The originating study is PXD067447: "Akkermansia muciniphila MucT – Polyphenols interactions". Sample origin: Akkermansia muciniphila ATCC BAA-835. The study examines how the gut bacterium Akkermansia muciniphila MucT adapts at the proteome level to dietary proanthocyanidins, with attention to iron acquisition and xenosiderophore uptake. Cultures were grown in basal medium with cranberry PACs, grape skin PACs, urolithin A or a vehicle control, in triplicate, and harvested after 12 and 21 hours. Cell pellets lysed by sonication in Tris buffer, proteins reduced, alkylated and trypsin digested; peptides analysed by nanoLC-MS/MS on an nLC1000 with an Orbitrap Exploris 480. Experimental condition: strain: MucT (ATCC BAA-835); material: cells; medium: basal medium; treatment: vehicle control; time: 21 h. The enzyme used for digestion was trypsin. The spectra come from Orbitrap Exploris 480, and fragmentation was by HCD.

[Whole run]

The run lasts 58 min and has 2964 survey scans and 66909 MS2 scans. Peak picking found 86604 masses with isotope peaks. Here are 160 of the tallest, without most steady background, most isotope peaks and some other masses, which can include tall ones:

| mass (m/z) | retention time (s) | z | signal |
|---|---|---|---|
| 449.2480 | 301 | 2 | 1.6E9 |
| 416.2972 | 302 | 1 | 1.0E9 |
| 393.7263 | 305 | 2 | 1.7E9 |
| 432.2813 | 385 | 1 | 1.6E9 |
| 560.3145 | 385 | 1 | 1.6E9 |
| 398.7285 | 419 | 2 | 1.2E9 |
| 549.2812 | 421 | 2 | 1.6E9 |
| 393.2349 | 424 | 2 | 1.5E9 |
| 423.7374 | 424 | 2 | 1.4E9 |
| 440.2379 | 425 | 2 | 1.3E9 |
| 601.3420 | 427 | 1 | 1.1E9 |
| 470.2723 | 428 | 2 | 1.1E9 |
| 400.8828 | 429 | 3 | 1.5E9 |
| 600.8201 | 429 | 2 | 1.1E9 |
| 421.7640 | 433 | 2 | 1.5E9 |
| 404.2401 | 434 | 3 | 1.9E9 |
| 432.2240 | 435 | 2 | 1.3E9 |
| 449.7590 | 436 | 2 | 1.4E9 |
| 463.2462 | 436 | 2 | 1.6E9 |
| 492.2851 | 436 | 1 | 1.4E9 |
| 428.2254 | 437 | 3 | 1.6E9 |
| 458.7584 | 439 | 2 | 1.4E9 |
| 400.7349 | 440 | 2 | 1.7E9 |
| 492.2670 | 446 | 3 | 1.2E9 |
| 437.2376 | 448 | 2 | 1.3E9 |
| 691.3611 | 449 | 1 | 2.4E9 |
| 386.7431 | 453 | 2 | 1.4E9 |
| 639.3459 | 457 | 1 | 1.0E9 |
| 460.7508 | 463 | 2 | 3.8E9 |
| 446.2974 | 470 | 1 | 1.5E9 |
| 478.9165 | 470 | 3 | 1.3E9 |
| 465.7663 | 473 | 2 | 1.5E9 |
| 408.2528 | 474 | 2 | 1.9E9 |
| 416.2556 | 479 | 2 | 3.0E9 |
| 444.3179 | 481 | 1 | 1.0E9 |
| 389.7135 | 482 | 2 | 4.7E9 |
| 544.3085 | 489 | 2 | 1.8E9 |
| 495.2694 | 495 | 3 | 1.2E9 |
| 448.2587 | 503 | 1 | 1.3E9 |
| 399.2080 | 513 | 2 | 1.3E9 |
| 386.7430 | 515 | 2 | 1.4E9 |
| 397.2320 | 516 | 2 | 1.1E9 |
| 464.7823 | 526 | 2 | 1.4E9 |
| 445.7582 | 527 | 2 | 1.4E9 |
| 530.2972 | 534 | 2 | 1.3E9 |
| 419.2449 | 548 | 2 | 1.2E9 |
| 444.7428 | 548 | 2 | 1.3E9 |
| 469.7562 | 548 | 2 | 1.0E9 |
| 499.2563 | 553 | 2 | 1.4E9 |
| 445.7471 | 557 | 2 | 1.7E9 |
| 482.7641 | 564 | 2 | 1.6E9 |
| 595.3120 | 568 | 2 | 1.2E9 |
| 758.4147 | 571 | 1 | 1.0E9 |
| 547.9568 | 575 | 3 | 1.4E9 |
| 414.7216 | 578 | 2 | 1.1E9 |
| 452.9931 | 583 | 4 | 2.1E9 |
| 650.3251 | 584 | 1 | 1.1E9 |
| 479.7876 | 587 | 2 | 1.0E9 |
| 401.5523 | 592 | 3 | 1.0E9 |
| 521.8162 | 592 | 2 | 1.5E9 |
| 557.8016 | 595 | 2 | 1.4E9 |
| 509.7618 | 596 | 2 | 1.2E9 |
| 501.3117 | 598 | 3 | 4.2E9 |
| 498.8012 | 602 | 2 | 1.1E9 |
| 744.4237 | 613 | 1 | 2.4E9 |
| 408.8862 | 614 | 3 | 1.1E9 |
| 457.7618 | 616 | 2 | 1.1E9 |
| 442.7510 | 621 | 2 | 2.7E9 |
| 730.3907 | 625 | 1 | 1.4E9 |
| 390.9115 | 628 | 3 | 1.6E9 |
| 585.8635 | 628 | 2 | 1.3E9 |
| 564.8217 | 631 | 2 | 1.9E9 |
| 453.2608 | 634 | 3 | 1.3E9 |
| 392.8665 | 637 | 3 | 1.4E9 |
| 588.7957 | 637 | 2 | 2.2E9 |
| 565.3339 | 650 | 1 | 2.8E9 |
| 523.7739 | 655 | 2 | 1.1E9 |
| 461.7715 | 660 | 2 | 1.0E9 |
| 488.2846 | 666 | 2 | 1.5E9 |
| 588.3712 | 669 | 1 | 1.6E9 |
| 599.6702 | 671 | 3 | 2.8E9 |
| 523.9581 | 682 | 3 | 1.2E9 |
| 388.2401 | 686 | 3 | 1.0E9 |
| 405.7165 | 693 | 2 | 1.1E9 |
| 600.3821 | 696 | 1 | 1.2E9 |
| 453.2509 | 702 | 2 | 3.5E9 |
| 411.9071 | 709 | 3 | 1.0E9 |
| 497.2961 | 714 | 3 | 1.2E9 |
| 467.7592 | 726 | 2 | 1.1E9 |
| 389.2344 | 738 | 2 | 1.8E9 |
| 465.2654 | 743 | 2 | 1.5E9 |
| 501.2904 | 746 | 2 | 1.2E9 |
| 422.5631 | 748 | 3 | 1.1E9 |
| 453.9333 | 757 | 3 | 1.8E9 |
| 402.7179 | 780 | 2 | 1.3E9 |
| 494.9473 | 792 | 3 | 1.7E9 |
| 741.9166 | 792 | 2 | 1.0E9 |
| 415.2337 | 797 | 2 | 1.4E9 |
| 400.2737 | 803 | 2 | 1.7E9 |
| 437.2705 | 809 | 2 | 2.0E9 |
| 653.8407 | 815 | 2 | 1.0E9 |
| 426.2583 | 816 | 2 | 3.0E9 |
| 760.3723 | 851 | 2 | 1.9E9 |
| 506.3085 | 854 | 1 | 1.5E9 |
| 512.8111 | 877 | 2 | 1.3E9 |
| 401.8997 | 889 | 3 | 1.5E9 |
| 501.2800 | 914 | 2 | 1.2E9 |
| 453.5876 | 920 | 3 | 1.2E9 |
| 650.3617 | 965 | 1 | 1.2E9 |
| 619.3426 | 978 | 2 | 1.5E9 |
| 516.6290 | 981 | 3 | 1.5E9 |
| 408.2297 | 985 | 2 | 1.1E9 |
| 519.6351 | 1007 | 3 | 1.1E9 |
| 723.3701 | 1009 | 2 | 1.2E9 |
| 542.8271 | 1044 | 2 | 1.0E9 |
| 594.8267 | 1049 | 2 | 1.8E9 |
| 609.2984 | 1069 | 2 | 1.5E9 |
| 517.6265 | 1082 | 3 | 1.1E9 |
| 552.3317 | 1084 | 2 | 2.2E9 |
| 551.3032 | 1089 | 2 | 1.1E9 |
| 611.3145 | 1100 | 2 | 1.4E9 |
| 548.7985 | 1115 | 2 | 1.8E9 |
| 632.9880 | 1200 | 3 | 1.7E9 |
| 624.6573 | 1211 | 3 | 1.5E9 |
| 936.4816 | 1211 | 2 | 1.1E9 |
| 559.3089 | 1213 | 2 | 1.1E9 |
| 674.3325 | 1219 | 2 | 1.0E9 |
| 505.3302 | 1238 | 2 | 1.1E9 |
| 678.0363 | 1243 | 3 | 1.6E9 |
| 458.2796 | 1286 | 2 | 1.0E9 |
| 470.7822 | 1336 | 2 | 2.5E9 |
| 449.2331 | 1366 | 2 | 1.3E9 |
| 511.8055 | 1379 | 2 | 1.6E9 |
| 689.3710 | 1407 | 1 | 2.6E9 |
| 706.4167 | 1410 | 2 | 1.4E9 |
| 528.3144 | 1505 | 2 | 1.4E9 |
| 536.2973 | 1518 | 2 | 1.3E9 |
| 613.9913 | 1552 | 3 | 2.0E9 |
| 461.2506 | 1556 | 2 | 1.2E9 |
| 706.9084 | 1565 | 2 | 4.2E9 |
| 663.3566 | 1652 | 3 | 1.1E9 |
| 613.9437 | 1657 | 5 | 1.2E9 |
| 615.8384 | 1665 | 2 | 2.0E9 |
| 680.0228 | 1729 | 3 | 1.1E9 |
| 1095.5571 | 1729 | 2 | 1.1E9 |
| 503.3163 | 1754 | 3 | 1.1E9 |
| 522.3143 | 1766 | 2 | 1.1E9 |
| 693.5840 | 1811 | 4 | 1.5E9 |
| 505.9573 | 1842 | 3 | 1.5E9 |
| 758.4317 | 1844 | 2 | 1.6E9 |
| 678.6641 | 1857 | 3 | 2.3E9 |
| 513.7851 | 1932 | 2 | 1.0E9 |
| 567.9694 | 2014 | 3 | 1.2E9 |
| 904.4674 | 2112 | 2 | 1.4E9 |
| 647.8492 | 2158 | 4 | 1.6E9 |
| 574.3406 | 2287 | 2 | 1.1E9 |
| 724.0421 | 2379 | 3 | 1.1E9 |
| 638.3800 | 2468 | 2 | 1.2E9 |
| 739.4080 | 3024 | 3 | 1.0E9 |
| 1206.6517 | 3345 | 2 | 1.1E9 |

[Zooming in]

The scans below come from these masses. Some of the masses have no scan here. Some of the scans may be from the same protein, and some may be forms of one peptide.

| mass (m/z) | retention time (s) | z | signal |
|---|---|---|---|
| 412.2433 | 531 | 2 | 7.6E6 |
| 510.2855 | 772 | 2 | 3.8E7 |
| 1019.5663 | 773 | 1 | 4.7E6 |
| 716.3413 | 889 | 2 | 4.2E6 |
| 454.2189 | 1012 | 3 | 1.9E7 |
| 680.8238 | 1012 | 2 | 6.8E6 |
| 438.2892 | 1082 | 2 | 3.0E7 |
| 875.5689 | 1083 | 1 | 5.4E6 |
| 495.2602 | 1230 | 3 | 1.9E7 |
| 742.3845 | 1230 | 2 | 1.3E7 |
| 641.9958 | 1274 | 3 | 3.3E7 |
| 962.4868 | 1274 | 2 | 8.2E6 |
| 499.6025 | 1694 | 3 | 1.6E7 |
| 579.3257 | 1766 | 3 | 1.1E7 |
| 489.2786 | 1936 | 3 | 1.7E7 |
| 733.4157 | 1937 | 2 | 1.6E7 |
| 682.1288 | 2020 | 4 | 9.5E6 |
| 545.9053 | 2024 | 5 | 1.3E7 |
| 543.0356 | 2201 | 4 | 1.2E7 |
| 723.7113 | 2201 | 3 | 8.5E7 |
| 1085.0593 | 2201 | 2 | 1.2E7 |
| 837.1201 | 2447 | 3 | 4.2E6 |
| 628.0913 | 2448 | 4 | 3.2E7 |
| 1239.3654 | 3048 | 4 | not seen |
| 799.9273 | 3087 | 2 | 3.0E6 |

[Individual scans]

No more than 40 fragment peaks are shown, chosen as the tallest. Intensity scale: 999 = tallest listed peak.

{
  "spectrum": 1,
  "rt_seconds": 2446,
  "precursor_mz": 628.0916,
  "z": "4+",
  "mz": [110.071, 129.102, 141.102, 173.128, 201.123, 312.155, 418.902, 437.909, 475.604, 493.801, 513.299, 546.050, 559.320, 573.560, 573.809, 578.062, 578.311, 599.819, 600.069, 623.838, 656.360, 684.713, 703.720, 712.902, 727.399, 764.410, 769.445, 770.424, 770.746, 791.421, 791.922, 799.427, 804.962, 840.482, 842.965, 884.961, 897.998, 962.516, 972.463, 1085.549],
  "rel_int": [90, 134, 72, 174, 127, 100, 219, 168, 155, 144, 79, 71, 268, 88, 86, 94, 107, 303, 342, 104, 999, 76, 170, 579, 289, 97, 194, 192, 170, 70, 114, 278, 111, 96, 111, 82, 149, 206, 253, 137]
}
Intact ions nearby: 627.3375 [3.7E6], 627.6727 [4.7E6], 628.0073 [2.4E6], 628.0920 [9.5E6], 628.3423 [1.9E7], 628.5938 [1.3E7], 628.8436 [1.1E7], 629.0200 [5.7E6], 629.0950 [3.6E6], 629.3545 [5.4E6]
Top candidate: LSEAGKEDAALLGHMMLAVGRIAR (prob. 99%)
Source protein: Histidine triad (HIT) protein (Amuc_0268, B2UMG2)
Annotated peaks: 656.36 y12++, 712.90 y13++, 599.82 b12++, 727.40 y21+++, 799.43 y23+++, 559.32 y10++, 972.46 b10, 418.90 y11+++, 962.52 y18++, 769.45 y14++, 173.13 a2, 703.72 y20+++, 437.91 y12+++, 475.60 y13+++, 898.00 y17++, 493.80 y9++, 1085.55 b11, 201.12 b2, 804.96 y15++, 578.31 y22++++ isotope, 623.84 prec-NH3++++, 312.16 b3-H2O, 840.48 y16++, 578.06 y22++++, 110.07 imm. H, 513.30 y14+++, 684.71 y19+++

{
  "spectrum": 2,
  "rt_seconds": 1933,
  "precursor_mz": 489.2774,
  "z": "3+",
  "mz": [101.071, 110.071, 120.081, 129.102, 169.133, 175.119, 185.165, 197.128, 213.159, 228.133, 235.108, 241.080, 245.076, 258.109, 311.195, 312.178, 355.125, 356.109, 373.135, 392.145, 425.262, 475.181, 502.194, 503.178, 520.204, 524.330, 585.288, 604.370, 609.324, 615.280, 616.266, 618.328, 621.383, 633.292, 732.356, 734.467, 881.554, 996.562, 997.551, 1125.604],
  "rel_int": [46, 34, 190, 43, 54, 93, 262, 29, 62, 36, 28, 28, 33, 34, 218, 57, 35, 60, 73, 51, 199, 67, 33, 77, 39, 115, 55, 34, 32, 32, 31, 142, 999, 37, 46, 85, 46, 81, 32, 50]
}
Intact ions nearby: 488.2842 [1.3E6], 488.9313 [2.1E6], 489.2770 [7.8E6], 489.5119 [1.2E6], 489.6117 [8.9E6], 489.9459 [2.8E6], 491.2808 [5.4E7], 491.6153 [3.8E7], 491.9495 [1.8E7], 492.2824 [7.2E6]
Top candidate: LVQEDFLPVLHR (prob. 99%)
Source protein: tRNA (guanine-N(7)-)-methyltransferase (trmB, B2UMR3)
Annotated peaks: 621.38 y5, 185.17 a2, 311.20 y5++, 425.26 y3, 120.08 imm. F, 618.33 y10-H2O++, 524.33 y4, 175.12 y1, 734.47 y6, 996.56 y8, 373.14 QED internal, 213.16 b2, 312.18 y2, 585.29 b5, 169.13 PV-CO internal, 392.15 EDF internal, 1125.60 y9, 732.36 b6, 101.07 imm. Q, 520.20 QEDF internal, 228.13 VQ internal, 355.13 QED-H2O internal, 258.11 QE internal, 110.07 imm. H, 245.08 ED internal, 197.13 PV internal

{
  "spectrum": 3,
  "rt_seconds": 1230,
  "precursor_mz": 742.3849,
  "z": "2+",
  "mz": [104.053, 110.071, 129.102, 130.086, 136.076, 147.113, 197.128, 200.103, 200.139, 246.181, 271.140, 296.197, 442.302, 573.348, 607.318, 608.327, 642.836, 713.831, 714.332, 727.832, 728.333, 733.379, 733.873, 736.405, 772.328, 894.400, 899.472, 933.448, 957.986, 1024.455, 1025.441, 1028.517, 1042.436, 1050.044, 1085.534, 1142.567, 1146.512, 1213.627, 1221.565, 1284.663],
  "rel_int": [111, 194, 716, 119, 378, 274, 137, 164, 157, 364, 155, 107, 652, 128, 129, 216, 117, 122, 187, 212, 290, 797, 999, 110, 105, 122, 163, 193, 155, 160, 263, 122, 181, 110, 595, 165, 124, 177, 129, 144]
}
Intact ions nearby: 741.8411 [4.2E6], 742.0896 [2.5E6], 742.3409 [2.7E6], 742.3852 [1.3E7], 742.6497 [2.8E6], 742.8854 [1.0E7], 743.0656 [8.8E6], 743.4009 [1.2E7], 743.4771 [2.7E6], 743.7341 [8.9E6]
Top candidate: QAAKGEYYMPVVK (prob. 99%)
Source protein: Alanine racemase (Amuc_2011, B2UP50)
Annotated peaks: 733.87 prec-NH3++, 733.38 prec-H2O++, 129.10 y1-H2O, 442.30 y4, 1085.53 y9, 136.08 imm. Y, 246.18 y2, 147.11 y1, 1025.44 b9-NH3, 1213.63 y10, 200.10 b2, 899.47 y7, 1024.46 b9-H2O, 200.14 AK internal, 271.14 b3, 1284.66 y11, 197.13 PV internal, 1221.57 b11-NH3, 607.32 y10++, 573.35 y5, 1028.52 y8, 894.40 b8-NH3, 130.09 y1-NH3, 642.84 y11++, 104.05 imm. M, 736.41 y6, 296.20 PVV internal

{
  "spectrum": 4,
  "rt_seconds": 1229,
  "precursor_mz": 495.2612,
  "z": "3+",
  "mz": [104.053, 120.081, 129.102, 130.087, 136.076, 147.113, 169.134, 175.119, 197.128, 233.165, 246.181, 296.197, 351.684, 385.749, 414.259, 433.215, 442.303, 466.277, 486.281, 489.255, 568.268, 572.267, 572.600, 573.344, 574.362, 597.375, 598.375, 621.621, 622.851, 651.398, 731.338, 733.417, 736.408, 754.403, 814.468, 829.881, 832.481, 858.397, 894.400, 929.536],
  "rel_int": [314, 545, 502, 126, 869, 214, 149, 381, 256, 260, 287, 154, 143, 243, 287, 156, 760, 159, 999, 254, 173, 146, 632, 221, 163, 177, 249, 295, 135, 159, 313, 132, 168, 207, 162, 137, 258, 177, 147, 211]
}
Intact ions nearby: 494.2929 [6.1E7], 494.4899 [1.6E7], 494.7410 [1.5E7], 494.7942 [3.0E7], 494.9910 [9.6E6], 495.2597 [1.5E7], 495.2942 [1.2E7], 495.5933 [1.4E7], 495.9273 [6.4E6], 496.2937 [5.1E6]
The same neutral mass as scan 3, at another charge and at about the same time. The peaks in common include scan 3's y1, y2, y4, y5 and y6.
Top candidate: QAAKGEYYMPVVK (prob. 90%)
Source protein: Alanine racemase (Amuc_2011, B2UP50)
Annotated peaks: 136.08 imm. Y, 442.30 y4, 129.10 y1-H2O, 104.05 imm. M, 731.34 b7-NH3, 246.18 y2, 489.26 prec-H2O+++, 573.34 y5, 147.11 y1, 568.27 b6-NH3, 736.41 y6, 296.20 PVV internal, 894.40 b8-NH3, 130.09 y1-NH3

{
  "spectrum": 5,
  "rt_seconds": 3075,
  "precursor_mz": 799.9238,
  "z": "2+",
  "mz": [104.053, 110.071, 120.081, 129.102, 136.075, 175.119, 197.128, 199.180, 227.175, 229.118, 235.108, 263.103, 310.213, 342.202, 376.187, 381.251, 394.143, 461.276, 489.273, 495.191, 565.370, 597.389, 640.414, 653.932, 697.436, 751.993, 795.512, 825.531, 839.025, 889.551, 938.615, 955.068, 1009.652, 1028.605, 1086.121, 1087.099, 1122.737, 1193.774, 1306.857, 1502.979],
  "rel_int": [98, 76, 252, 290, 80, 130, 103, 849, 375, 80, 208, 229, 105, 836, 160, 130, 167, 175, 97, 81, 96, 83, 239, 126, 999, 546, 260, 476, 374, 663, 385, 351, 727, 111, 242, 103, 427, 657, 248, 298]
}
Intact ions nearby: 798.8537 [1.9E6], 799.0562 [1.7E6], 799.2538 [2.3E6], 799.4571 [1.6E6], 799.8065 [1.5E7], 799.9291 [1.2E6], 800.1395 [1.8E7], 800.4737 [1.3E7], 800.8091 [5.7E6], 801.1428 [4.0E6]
Top candidate: no peptide assigned
Several fragments fit a peptide of similar m/z: LLDFMTSSPVIAIALKGPGVIVR, charge 3, m/z 799.80; its peaks: 175.12 y1, 227.18 b2, 342.20 b3, 489.27 b4, 640.41 y6, 697.44 y7, 825.53 y8, 938.62 y9, 1009.65 y10, 1122.74 y11, 1193.77 y12, 1306.86 y13, 1502.98 y15

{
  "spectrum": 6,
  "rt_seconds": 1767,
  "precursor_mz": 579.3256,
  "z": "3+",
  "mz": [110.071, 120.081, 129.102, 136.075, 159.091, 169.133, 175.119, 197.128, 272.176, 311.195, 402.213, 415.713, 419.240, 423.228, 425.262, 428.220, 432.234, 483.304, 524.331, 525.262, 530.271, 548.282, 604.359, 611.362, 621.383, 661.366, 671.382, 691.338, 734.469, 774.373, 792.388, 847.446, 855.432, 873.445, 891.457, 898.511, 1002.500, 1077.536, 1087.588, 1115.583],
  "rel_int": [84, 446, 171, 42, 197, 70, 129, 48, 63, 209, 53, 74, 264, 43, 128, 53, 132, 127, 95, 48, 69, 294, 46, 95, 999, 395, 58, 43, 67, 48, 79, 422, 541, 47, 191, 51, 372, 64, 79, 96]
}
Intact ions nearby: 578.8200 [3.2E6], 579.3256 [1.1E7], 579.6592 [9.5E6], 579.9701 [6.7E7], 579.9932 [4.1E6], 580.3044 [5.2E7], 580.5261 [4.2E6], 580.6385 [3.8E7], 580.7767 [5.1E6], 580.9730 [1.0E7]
Relative to scan 2, this peptide measures about 270.14 Da heavier. The peaks in common include scan 2's y1, y3, y4, y5, y5++ and y6. Shifted by that mass: that scan's b2 to 483.30 (b4 here), b5 to 855.43 (b7 here), b6 to 1002.50 (b8 here).
Top candidate: NRLVQEDFLPVLHR (prob. 99%)
Source protein: tRNA (guanine-N(7)-)-methyltransferase (trmB, B2UMR3)
Annotated peaks: 621.38 y5, 855.43 b7, 120.08 imm. F, 1002.50 b8, 311.20 y5++, 175.12 y1, 425.26 y3, 483.30 b4, 1115.58 b9, 611.36 b5, 524.33 y4, 110.07 imm. H, 1087.59 a9, 169.13 PV-CO internal, 734.47 y6, 428.22 b7++, 197.13 PV internal, 604.36 y5-NH3

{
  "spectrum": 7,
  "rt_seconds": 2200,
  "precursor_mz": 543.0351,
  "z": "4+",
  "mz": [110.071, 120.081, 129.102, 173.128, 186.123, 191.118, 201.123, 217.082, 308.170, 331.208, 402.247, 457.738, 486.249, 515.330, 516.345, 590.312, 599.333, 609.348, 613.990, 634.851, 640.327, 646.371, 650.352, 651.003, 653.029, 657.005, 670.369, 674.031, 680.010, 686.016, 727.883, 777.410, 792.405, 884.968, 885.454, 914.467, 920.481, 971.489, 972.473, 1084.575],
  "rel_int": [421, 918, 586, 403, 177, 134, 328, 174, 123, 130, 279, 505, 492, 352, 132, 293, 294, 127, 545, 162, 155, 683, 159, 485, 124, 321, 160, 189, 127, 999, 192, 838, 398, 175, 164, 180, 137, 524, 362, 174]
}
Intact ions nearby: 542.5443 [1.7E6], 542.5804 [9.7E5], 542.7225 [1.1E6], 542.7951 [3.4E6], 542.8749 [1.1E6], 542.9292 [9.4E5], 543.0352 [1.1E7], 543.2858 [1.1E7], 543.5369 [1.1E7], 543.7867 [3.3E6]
Compared with scan 1, this peptide measures about 340.23 Da lighter. Shared peaks include scan 1's b2. Shifted by that mass, divided by the ion's charge: that scan's y12++ to 486.25 (y9++ here), y14++ to 599.33 (y11++ here), y15++ to 634.85 (y12++ here), y16++ to 670.37 (y13++ here), y17++ to 727.88 (y14++ here).
Top candidate: LSEAGKEDAALLGHMMLAVGR (prob. 99%)
Source protein: Histidine triad (HIT) protein (Amuc_0268, B2UMG2)
Annotated peaks: 686.02 y20+++, 777.41 y7, 646.37 y6, 613.99 y18+++, 971.49 y9, 457.74 y8++, 486.25 y9++, 110.07 imm. H, 173.13 a2, 792.41 y15++, 515.33 y5, 201.12 b2, 657.01 y19+++, 599.33 y11++, 590.31 y17+++, 402.25 y4, 727.88 y14++, 914.47 y8, 186.12 GK internal, 884.97 y17++, 217.08 SE internal, 1084.58 y10, 634.85 y12++, 670.37 y13++, 920.48 y18++, 331.21 y3, 308.17 LGH internal

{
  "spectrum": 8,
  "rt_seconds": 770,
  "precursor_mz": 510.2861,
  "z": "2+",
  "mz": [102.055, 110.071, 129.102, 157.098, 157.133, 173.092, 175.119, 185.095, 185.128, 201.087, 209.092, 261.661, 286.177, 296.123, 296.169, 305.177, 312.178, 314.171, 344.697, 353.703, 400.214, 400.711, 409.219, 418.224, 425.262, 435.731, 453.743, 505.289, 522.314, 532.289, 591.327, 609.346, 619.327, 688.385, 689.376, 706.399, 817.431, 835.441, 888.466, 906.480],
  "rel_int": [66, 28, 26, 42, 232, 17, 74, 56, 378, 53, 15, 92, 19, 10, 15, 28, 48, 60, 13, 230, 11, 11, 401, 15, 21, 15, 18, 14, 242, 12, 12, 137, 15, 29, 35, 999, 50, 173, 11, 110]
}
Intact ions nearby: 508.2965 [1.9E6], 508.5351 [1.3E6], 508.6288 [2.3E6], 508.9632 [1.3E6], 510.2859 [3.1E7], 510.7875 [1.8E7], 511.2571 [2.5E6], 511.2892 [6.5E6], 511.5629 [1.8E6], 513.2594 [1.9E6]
Top candidate: LAEPSPLHR (prob. 99%)
Source protein: Cobalamin (Vitamin B12) biosynthesis CbiM protein (Amuc_1200, B2URE0)
Annotated peaks: 706.40 y6, 409.22 y7-H2O++, 185.13 b2, 522.31 y4, 157.13 a2, 353.70 y6++, 835.44 y7, 609.35 y5, 906.48 y8, 261.66 y4++, 175.12 y1, 102.06 imm. E, 314.17 b3, 201.09 AE internal, 817.43 y7-H2O, 312.18 y2, 689.38 y6-NH3, 688.39 y6-H2O, 110.07 imm. H, 305.18 y5++, 425.26 y3, 286.18 a3, 453.74 y8++, 173.09 AE-CO internal, 418.22 y7++, 296.17 y5-H2O++, 505.29 y4-NH3, 344.70 y6-H2O++, 532.29 PSPLH internal, 888.47 y8-H2O

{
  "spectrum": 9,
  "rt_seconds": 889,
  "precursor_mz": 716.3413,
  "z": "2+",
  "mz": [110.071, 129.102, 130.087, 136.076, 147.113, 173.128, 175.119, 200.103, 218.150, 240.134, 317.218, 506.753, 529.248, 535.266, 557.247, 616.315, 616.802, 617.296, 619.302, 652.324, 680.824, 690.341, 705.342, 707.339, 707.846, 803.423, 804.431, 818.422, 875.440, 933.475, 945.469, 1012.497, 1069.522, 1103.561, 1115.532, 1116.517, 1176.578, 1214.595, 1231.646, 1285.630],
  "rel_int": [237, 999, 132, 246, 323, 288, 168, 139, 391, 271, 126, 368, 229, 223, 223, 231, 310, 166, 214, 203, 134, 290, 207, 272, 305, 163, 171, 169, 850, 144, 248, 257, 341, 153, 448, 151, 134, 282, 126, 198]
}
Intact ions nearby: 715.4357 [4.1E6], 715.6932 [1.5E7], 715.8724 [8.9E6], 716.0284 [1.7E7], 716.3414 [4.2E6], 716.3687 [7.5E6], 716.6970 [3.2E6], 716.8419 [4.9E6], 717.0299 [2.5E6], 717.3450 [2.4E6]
Top candidate: AGAYGHGLEQVC(+71.04)R (prob. 70%)
Source protein: Alanine racemase (Amuc_2011, B2UP50), if the peptide is right
Annotated peaks: 875.44 y7, 506.75 y8++, 1069.52 y9, 616.80 y10++, 707.85 prec-H2O++ isotope, 707.34 prec-H2O++, 1012.50 y8, 136.08 imm. Y, 110.07 imm. H, 529.25 a6, 535.27 y9++, 557.25 b6, 705.34 y5, 652.32 y11++, 1285.63 y11-H2O, 818.42 y6, 175.12 y1, 200.10 b3, 680.82 y12++

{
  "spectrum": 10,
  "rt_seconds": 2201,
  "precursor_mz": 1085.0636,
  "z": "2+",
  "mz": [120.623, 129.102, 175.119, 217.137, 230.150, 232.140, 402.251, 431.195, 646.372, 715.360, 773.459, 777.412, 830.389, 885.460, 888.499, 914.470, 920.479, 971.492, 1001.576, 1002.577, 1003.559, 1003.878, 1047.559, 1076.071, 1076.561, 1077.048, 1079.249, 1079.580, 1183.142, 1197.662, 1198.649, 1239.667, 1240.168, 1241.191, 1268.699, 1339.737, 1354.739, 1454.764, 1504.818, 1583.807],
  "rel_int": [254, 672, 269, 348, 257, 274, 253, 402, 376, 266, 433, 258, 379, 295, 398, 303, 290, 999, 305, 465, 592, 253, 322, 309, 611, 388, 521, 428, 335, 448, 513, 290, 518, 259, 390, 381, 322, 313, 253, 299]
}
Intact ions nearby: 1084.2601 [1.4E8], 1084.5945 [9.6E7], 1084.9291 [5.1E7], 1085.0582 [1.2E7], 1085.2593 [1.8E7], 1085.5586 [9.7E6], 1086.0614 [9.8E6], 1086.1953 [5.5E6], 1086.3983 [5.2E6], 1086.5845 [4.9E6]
The same neutral mass as scan 7, in a different charge state and at about the same time. The peaks in common include that scan's y4, y6, y7, y8, y9 and y18++.
Top candidate: LSEAGKEDAALLGHMMLAVGR (prob. 99%)
Source protein: Histidine triad (HIT) protein (Amuc_0268, B2UMG2)
Annotated peaks: 971.49 y9, 1197.66 y11, 1268.70 y12, 1339.74 y13, 830.39 b8, 646.37 y6, 1454.76 y14, 914.47 y8, 1583.81 y15, 920.48 y18++, 232.14 y2, 175.12 y1, 715.36 b7, 777.41 y7, 402.25 y4

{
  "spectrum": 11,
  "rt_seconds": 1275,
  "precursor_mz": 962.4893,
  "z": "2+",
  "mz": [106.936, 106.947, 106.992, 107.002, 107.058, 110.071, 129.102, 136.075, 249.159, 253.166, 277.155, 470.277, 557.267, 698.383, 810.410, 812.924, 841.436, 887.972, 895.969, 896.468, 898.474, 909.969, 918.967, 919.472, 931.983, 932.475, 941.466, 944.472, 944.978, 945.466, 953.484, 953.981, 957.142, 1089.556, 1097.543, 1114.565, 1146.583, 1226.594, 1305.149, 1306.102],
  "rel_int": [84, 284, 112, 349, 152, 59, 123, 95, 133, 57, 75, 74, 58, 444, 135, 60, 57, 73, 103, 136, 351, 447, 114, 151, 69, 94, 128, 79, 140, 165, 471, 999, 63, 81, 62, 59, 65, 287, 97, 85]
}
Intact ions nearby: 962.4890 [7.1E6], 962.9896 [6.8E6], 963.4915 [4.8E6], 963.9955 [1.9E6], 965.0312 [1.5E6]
Top candidate: IRAELDREMPGVSVAGHS (prob. 90%)
Source protein: Sodium/hydrogen exchanger (Amuc_0711, B2UQ13)
Annotated peaks: 953.98 prec-NH3++, 953.48 prec-H2O++, 909.97 b17++, 698.38 b6, 1226.59 y12, 810.41 y9, 470.28 b4, 1097.54 b9-NH3, 812.92 b15++, 110.07 imm. H, 1114.57 b9, 557.27 y6, 841.44 b16++, 253.17 b2-NH3

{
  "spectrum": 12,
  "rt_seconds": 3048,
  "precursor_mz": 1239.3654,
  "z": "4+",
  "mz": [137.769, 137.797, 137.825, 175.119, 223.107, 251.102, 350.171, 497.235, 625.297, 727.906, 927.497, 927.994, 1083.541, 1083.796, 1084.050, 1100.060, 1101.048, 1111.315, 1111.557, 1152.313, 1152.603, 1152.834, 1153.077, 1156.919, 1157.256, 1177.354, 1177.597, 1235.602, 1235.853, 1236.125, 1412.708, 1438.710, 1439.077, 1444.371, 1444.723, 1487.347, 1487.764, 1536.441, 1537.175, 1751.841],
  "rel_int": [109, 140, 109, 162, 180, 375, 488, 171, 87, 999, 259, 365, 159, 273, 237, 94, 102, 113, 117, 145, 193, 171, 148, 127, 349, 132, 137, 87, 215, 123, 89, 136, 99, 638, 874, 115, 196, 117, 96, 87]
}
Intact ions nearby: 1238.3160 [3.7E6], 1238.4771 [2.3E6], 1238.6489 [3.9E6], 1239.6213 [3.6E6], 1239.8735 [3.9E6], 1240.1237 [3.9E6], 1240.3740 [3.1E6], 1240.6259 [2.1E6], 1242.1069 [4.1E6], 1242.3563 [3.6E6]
Top candidate: no confident match

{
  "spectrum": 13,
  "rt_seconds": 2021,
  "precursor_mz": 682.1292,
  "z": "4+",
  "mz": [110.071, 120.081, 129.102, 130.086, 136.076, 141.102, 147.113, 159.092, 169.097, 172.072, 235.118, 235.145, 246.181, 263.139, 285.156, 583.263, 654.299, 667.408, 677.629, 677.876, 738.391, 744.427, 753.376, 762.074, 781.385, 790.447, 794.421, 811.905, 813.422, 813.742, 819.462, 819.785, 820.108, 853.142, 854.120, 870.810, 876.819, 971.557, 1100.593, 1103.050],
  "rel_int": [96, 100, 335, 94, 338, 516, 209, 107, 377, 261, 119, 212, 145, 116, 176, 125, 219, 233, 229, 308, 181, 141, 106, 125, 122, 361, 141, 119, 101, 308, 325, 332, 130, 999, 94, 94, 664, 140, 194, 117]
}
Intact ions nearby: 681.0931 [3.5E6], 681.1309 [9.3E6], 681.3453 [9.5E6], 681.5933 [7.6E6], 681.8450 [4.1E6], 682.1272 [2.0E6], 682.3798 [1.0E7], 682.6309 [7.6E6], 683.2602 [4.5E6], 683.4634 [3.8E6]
Top candidate: PATSPPRAWAEIDLGAIRHNLNVVK (prob. 90%)
Source protein: Alanine racemase (Amuc_2011, B2UP50)
Annotated peaks: 853.14 y23+++, 876.82 y24+++, 141.10 a2, 169.10 b2, 790.45 y21+++, 129.10 y1-H2O, 819.46 y22+++, 677.88 prec-NH3++++, 667.41 y12++, 677.63 prec-H2O++++, 147.11 y1, 246.18 y2, 794.42 b22+++, 159.09 imm. W, 110.07 imm. H, 130.09 y1-NH3
Looks chimeric with: NGIPHEGMYTKQELKELVAYCAAR, charge 4, m/z 681.09; its peaks: 172.07 b2, 285.16 b3, 583.26 y5, 654.30 y6, 753.38 y7

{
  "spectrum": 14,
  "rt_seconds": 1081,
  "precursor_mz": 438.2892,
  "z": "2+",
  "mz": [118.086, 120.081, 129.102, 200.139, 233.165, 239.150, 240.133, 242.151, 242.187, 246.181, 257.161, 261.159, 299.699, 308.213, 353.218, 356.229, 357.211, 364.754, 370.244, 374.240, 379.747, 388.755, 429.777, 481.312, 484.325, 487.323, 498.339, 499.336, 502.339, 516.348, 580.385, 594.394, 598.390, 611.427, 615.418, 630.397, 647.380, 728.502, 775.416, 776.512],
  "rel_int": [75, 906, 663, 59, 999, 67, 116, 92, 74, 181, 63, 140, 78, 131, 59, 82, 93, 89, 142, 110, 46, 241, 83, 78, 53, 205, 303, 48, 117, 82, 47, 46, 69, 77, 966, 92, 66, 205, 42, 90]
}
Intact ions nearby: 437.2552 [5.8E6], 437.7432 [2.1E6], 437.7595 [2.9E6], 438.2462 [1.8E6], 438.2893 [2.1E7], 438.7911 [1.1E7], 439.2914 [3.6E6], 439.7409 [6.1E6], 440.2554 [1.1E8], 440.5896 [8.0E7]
Top candidate: FIKLQKV (prob. 99%)
Source protein: tRNA (guanine-N(7)-)-methyltransferase (trmB, B2UMR3)
Annotated peaks: 233.17 a2, 615.42 y5, 120.08 imm. F, 498.34 KLQK internal, 728.50 y6, 487.32 y4, 246.18 y2, 370.24 KLQ internal, 261.16 b2, 308.21 y5++, 502.34 b4, 374.24 y3, 357.21 y3-NH3, 242.15 LQ internal, 630.40 b5, 364.75 y6++, 429.78 prec-NH3++, 356.23 y3-H2O, 299.70 y5-NH3++, 118.09 y1, 242.19 IK internal, 598.39 y5-NH3, 257.16 QK internal, 484.33 b4-H2O, 379.75 b6++

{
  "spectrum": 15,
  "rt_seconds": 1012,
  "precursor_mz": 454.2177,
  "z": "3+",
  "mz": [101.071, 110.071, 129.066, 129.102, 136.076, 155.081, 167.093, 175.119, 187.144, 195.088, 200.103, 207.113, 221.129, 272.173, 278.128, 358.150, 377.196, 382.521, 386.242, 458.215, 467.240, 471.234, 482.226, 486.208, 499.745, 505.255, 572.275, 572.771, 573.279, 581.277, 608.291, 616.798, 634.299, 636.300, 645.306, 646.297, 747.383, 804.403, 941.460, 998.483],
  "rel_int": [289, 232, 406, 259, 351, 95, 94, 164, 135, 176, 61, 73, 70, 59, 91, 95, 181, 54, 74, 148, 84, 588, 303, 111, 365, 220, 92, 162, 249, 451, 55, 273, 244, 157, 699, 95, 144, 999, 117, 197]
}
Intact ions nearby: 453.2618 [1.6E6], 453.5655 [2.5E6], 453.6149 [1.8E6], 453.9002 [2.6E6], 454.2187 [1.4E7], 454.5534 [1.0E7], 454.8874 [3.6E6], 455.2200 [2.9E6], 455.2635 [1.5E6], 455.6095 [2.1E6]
Top candidate: AGAYGHGLEQVCR (prob. 99%)
Source protein: Alanine racemase (Amuc_2011, B2UP50)
Annotated peaks: 804.40 y7, 645.31 y12++, 471.23 y8++, 581.28 y10++, 129.07 b2, 499.75 y9++, 136.08 imm. Y, 101.07 a2, 616.80 y11++, 634.30 y5, 110.07 imm. H, 505.26 y4, 998.48 y9, 377.20 y3, 195.09 GH internal, 175.12 y1, 636.30 y12-H2O++, 747.38 y6, 941.46 y8, 358.15 YGH internal, 167.09 GH-CO internal, 572.28 y10-H2O++, 278.13 y2, 200.10 b3

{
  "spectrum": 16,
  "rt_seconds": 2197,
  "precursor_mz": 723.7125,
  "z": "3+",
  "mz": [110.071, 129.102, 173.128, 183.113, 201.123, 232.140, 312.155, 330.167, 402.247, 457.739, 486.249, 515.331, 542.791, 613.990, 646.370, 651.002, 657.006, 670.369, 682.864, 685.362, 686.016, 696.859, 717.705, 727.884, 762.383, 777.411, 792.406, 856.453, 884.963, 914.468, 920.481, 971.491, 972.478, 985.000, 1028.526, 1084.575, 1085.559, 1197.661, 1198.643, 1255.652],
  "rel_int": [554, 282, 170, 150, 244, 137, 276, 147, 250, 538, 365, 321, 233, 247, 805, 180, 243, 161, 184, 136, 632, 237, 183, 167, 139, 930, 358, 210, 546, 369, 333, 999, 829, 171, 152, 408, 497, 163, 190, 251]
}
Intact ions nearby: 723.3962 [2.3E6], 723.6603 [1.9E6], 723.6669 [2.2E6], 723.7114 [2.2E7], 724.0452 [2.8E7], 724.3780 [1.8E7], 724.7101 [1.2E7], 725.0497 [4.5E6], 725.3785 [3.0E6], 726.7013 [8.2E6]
Same neutral mass as scan 10, at another charge and at about the same time. Shared peaks include that scan's y2, y4, y6, y7, y8, y9, y11 and y18++.
Top candidate: LSEAGKEDAALLGHMMLAVGR (prob. 99%)
Source protein: Histidine triad (HIT) protein (Amuc_0268, B2UMG2)
Annotated peaks: 971.49 y9, 777.41 y7, 646.37 y6, 686.02 y20+++, 110.07 imm. H, 884.96 y17++, 457.74 y8++, 1084.58 y10, 914.47 y8, 486.25 y9++, 792.41 y15++, 920.48 y18++, 515.33 y5, 312.16 b3-H2O, 1255.65 b13, 402.25 y4, 613.99 y18+++, 201.12 b2, 657.01 y19+++, 696.86 b14++, 542.79 y10++, 856.45 y16++, 717.71 prec-H2O+++, 985.00 y19++, 173.13 a2, 727.88 y14++, 1197.66 y11, 670.37 y13++, 1028.53 y20++, 183.11 b2-H2O, 330.17 b3, 762.38 b15++, 232.14 y2

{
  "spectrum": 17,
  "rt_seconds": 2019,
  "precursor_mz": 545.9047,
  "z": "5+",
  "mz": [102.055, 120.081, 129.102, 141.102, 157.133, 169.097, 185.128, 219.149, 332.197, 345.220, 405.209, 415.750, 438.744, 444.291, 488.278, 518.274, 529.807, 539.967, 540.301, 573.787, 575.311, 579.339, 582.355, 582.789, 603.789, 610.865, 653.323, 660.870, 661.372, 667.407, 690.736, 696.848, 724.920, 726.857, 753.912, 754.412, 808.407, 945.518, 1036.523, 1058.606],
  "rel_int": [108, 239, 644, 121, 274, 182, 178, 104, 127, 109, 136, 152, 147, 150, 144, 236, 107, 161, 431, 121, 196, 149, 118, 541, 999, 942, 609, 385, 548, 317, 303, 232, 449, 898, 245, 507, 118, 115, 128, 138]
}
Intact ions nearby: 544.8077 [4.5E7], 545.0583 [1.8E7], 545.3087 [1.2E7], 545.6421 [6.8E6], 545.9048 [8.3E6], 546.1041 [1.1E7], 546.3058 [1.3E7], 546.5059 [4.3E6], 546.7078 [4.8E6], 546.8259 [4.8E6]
Top candidate: PATSPPRAWAEIDLGAIRHNLNVVK (prob. 90%)
Source protein: Alanine racemase (Amuc_2011, B2UP50)
Annotated peaks: 610.87 y11++, 129.10 y1-H2O, 582.79 b11++, 724.92 y13++, 667.41 y12++, 518.27 b10++, 696.85 b13++, 169.10 b2, 573.79 b11-H2O++, 141.10 a2, 582.36 y10++, 102.06 imm. E

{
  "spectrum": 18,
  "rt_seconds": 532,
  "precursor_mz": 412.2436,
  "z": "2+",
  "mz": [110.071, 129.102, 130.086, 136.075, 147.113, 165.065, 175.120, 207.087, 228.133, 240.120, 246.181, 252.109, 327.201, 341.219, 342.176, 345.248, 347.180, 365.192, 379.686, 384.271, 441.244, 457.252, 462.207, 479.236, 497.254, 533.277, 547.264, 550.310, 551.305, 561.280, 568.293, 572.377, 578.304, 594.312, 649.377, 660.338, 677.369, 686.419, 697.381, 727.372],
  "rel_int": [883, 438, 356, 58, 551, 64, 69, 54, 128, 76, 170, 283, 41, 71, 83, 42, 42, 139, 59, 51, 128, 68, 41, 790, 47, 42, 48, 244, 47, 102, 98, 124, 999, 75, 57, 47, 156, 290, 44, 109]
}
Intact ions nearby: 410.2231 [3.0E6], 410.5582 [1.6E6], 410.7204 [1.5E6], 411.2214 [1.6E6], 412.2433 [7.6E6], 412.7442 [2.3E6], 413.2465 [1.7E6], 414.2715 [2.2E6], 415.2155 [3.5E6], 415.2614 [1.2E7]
Top candidate: HNLNVVK (prob. 99%)
Source protein: Alanine racemase (Amuc_2011, B2UP50)
Annotated peaks: 578.30 b5, 110.07 imm. H, 479.24 b4, 147.11 y1, 129.10 y1-H2O, 130.09 y1-NH3, 686.42 y6, 252.11 b2, 550.31 a5, 246.18 y2, 677.37 b6, 365.19 b3, 228.13 NL internal, 441.24 NLNV internal, 572.38 y5, 561.28 b5-NH3, 342.18 NLN internal, 240.12 b4++, 649.38 a6, 660.34 b6-NH3, 345.25 y3, 347.18 b3-H2O, 462.21 b4-NH3, 327.20 LNV internal

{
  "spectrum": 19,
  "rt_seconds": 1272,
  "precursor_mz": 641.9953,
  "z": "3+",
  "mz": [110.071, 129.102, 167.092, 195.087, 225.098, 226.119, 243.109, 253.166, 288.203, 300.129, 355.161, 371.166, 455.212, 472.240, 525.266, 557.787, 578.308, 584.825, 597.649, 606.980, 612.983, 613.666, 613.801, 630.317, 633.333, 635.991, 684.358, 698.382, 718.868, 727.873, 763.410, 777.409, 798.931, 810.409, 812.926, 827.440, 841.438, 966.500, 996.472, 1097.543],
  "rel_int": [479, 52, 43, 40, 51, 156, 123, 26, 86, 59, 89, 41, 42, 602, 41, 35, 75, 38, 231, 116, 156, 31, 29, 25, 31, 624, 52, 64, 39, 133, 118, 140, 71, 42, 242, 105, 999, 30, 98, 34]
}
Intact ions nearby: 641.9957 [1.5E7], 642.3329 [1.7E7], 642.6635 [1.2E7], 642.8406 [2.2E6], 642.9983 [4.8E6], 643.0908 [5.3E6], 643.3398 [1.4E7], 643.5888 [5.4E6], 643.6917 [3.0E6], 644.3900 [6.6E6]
The same neutral mass as scan 11, at another charge and at about the same time. Shared peaks include scan 11's b6, b15++, b16++ and y9.
Top candidate: IRAELDREMPGVSVAGHS (prob. 90%)
Source protein: Sodium/hydrogen exchanger (Amuc_0711, B2UQ13)
Annotated peaks: 841.44 b16++, 635.99 prec-H2O+++, 110.07 imm. H, 812.93 b15++, 777.41 b14++, 727.87 b13++, 243.11 y2, 698.38 b6, 300.13 y3, 684.36 b12++, 225.10 y2-H2O, 167.09 GH-CO internal, 810.41 y9, 371.17 y4, 195.09 GH internal, 718.87 b13-H2O++, 557.79 b9++, 1097.54 b9-NH3, 966.50 b8-NH3, 613.80 y12++, 253.17 b2-NH3

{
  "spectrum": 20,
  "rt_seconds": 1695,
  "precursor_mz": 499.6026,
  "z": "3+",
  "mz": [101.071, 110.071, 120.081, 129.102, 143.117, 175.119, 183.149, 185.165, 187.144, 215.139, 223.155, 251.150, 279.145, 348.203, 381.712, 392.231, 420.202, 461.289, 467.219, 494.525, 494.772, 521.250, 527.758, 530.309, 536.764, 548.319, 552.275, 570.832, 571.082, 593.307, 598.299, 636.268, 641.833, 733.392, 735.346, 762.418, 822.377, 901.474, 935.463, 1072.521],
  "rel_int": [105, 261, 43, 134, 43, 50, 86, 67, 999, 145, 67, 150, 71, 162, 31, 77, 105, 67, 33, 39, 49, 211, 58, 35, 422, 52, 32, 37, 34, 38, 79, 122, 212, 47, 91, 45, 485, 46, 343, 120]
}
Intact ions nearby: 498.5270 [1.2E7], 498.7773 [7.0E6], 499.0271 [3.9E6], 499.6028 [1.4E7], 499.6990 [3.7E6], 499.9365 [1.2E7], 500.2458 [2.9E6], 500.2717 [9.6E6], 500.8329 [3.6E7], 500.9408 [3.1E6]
Top candidate: TLPIHLSVDTGMGR (prob. 75%); alternatively TLPIHISVDTGMGR (prob. 20%)
I/L variants: identical fragment masses.
Source protein: Alanine racemase (Amuc_2011, B2UP50)
Annotated peaks for the leading candidate: 187.14 a2, 822.38 y8, 536.76 y10++, 935.46 y9, 110.07 imm. H, 641.83 y12++, 521.25 y5, 348.20 PIH internal, 251.15 IH internal, 215.14 b2, 1072.52 y10, 420.20 y4, 735.35 y7, 223.16 IH-CO internal, 461.29 LPIH internal, 527.76 y10-H2O++, 548.32 PIHLS internal, 175.12 y1, 593.31 y11++

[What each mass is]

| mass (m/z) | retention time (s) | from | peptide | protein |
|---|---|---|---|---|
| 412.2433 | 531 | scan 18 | HNLNVVK | Alanine racemase (B2UP50) |
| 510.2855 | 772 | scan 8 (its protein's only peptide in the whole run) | LAEPSPLHR | Cobalamin (Vitamin B12) biosynthesis CbiM protein (B2URE0) (rests on one peptide) |
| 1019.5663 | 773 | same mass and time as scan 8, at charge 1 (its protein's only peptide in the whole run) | LAEPSPLHR | Cobalamin (Vitamin B12) biosynthesis CbiM protein (B2URE0) (rests on one peptide) |
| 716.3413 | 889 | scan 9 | AGAYGHGLEQVC(+71.04)R (uncertain) | Alanine racemase (B2UP50), if the peptide is right |
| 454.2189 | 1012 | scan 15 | AGAYGHGLEQVCR | Alanine racemase (B2UP50) |
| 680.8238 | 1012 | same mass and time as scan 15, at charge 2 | AGAYGHGLEQVCR | Alanine racemase (B2UP50) |
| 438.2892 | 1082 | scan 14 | FIKLQKV | trmB |
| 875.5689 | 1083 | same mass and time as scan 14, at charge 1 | FIKLQKV | trmB |
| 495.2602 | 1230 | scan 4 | QAAKGEYYMPVVK | Alanine racemase (B2UP50) |
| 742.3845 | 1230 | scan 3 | QAAKGEYYMPVVK | Alanine racemase (B2UP50) |
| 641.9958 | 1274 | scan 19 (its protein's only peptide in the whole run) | IRAELDREMPGVSVAGHS | Sodium/hydrogen exchanger (B2UQ13) (rests on one peptide) |
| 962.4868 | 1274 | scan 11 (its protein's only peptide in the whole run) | IRAELDREMPGVSVAGHS | Sodium/hydrogen exchanger (B2UQ13) (rests on one peptide) |
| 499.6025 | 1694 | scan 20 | TLPIHLSVDTGMGR (I or L uncertain) | Alanine racemase (B2UP50) |
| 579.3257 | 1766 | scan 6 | NRLVQEDFLPVLHR | trmB |
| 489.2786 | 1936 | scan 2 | LVQEDFLPVLHR | trmB |
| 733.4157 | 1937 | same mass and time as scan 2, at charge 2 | LVQEDFLPVLHR | trmB |
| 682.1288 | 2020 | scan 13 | PATSPPRAWAEIDLGAIRHNLNVVK | Alanine racemase (B2UP50) |
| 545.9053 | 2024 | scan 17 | PATSPPRAWAEIDLGAIRHNLNVVK | Alanine racemase (B2UP50) |
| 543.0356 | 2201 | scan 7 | LSEAGKEDAALLGHMMLAVGR | Histidine triad (HIT) protein (B2UMG2) |
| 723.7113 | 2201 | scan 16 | LSEAGKEDAALLGHMMLAVGR | Histidine triad (HIT) protein (B2UMG2) |
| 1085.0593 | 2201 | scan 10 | LSEAGKEDAALLGHMMLAVGR | Histidine triad (HIT) protein (B2UMG2) |
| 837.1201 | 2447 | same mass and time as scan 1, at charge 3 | LSEAGKEDAALLGHMMLAVGRIAR | Histidine triad (HIT) protein (B2UMG2) |
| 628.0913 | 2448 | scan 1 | LSEAGKEDAALLGHMMLAVGRIAR | Histidine triad (HIT) protein (B2UMG2) |
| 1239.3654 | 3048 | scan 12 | unknown | - |
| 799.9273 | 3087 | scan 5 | unknown | - |

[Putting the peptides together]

- Scans 1, 7, 10 and 16: 2 peptides of Histidine triad (HIT) protein (Amuc_0268, B2UMG2). These scans cover residues 50-73 of its 114 residues.
- Scans 2, 6 and 14: 3 peptides of tRNA (guanine-N(7)-)-methyltransferase (trmB, B2UMR3). These scans cover residues 115-128 and 192-198 of its 198 residues.
- Scans 3, 4, 13, 15, 17, 18 and 20: 5 peptides of Alanine racemase (Amuc_2011, B2UP50). These scans cover residues 2-52 and 124-137 of its 368 residues. Scan 9 may belong here too.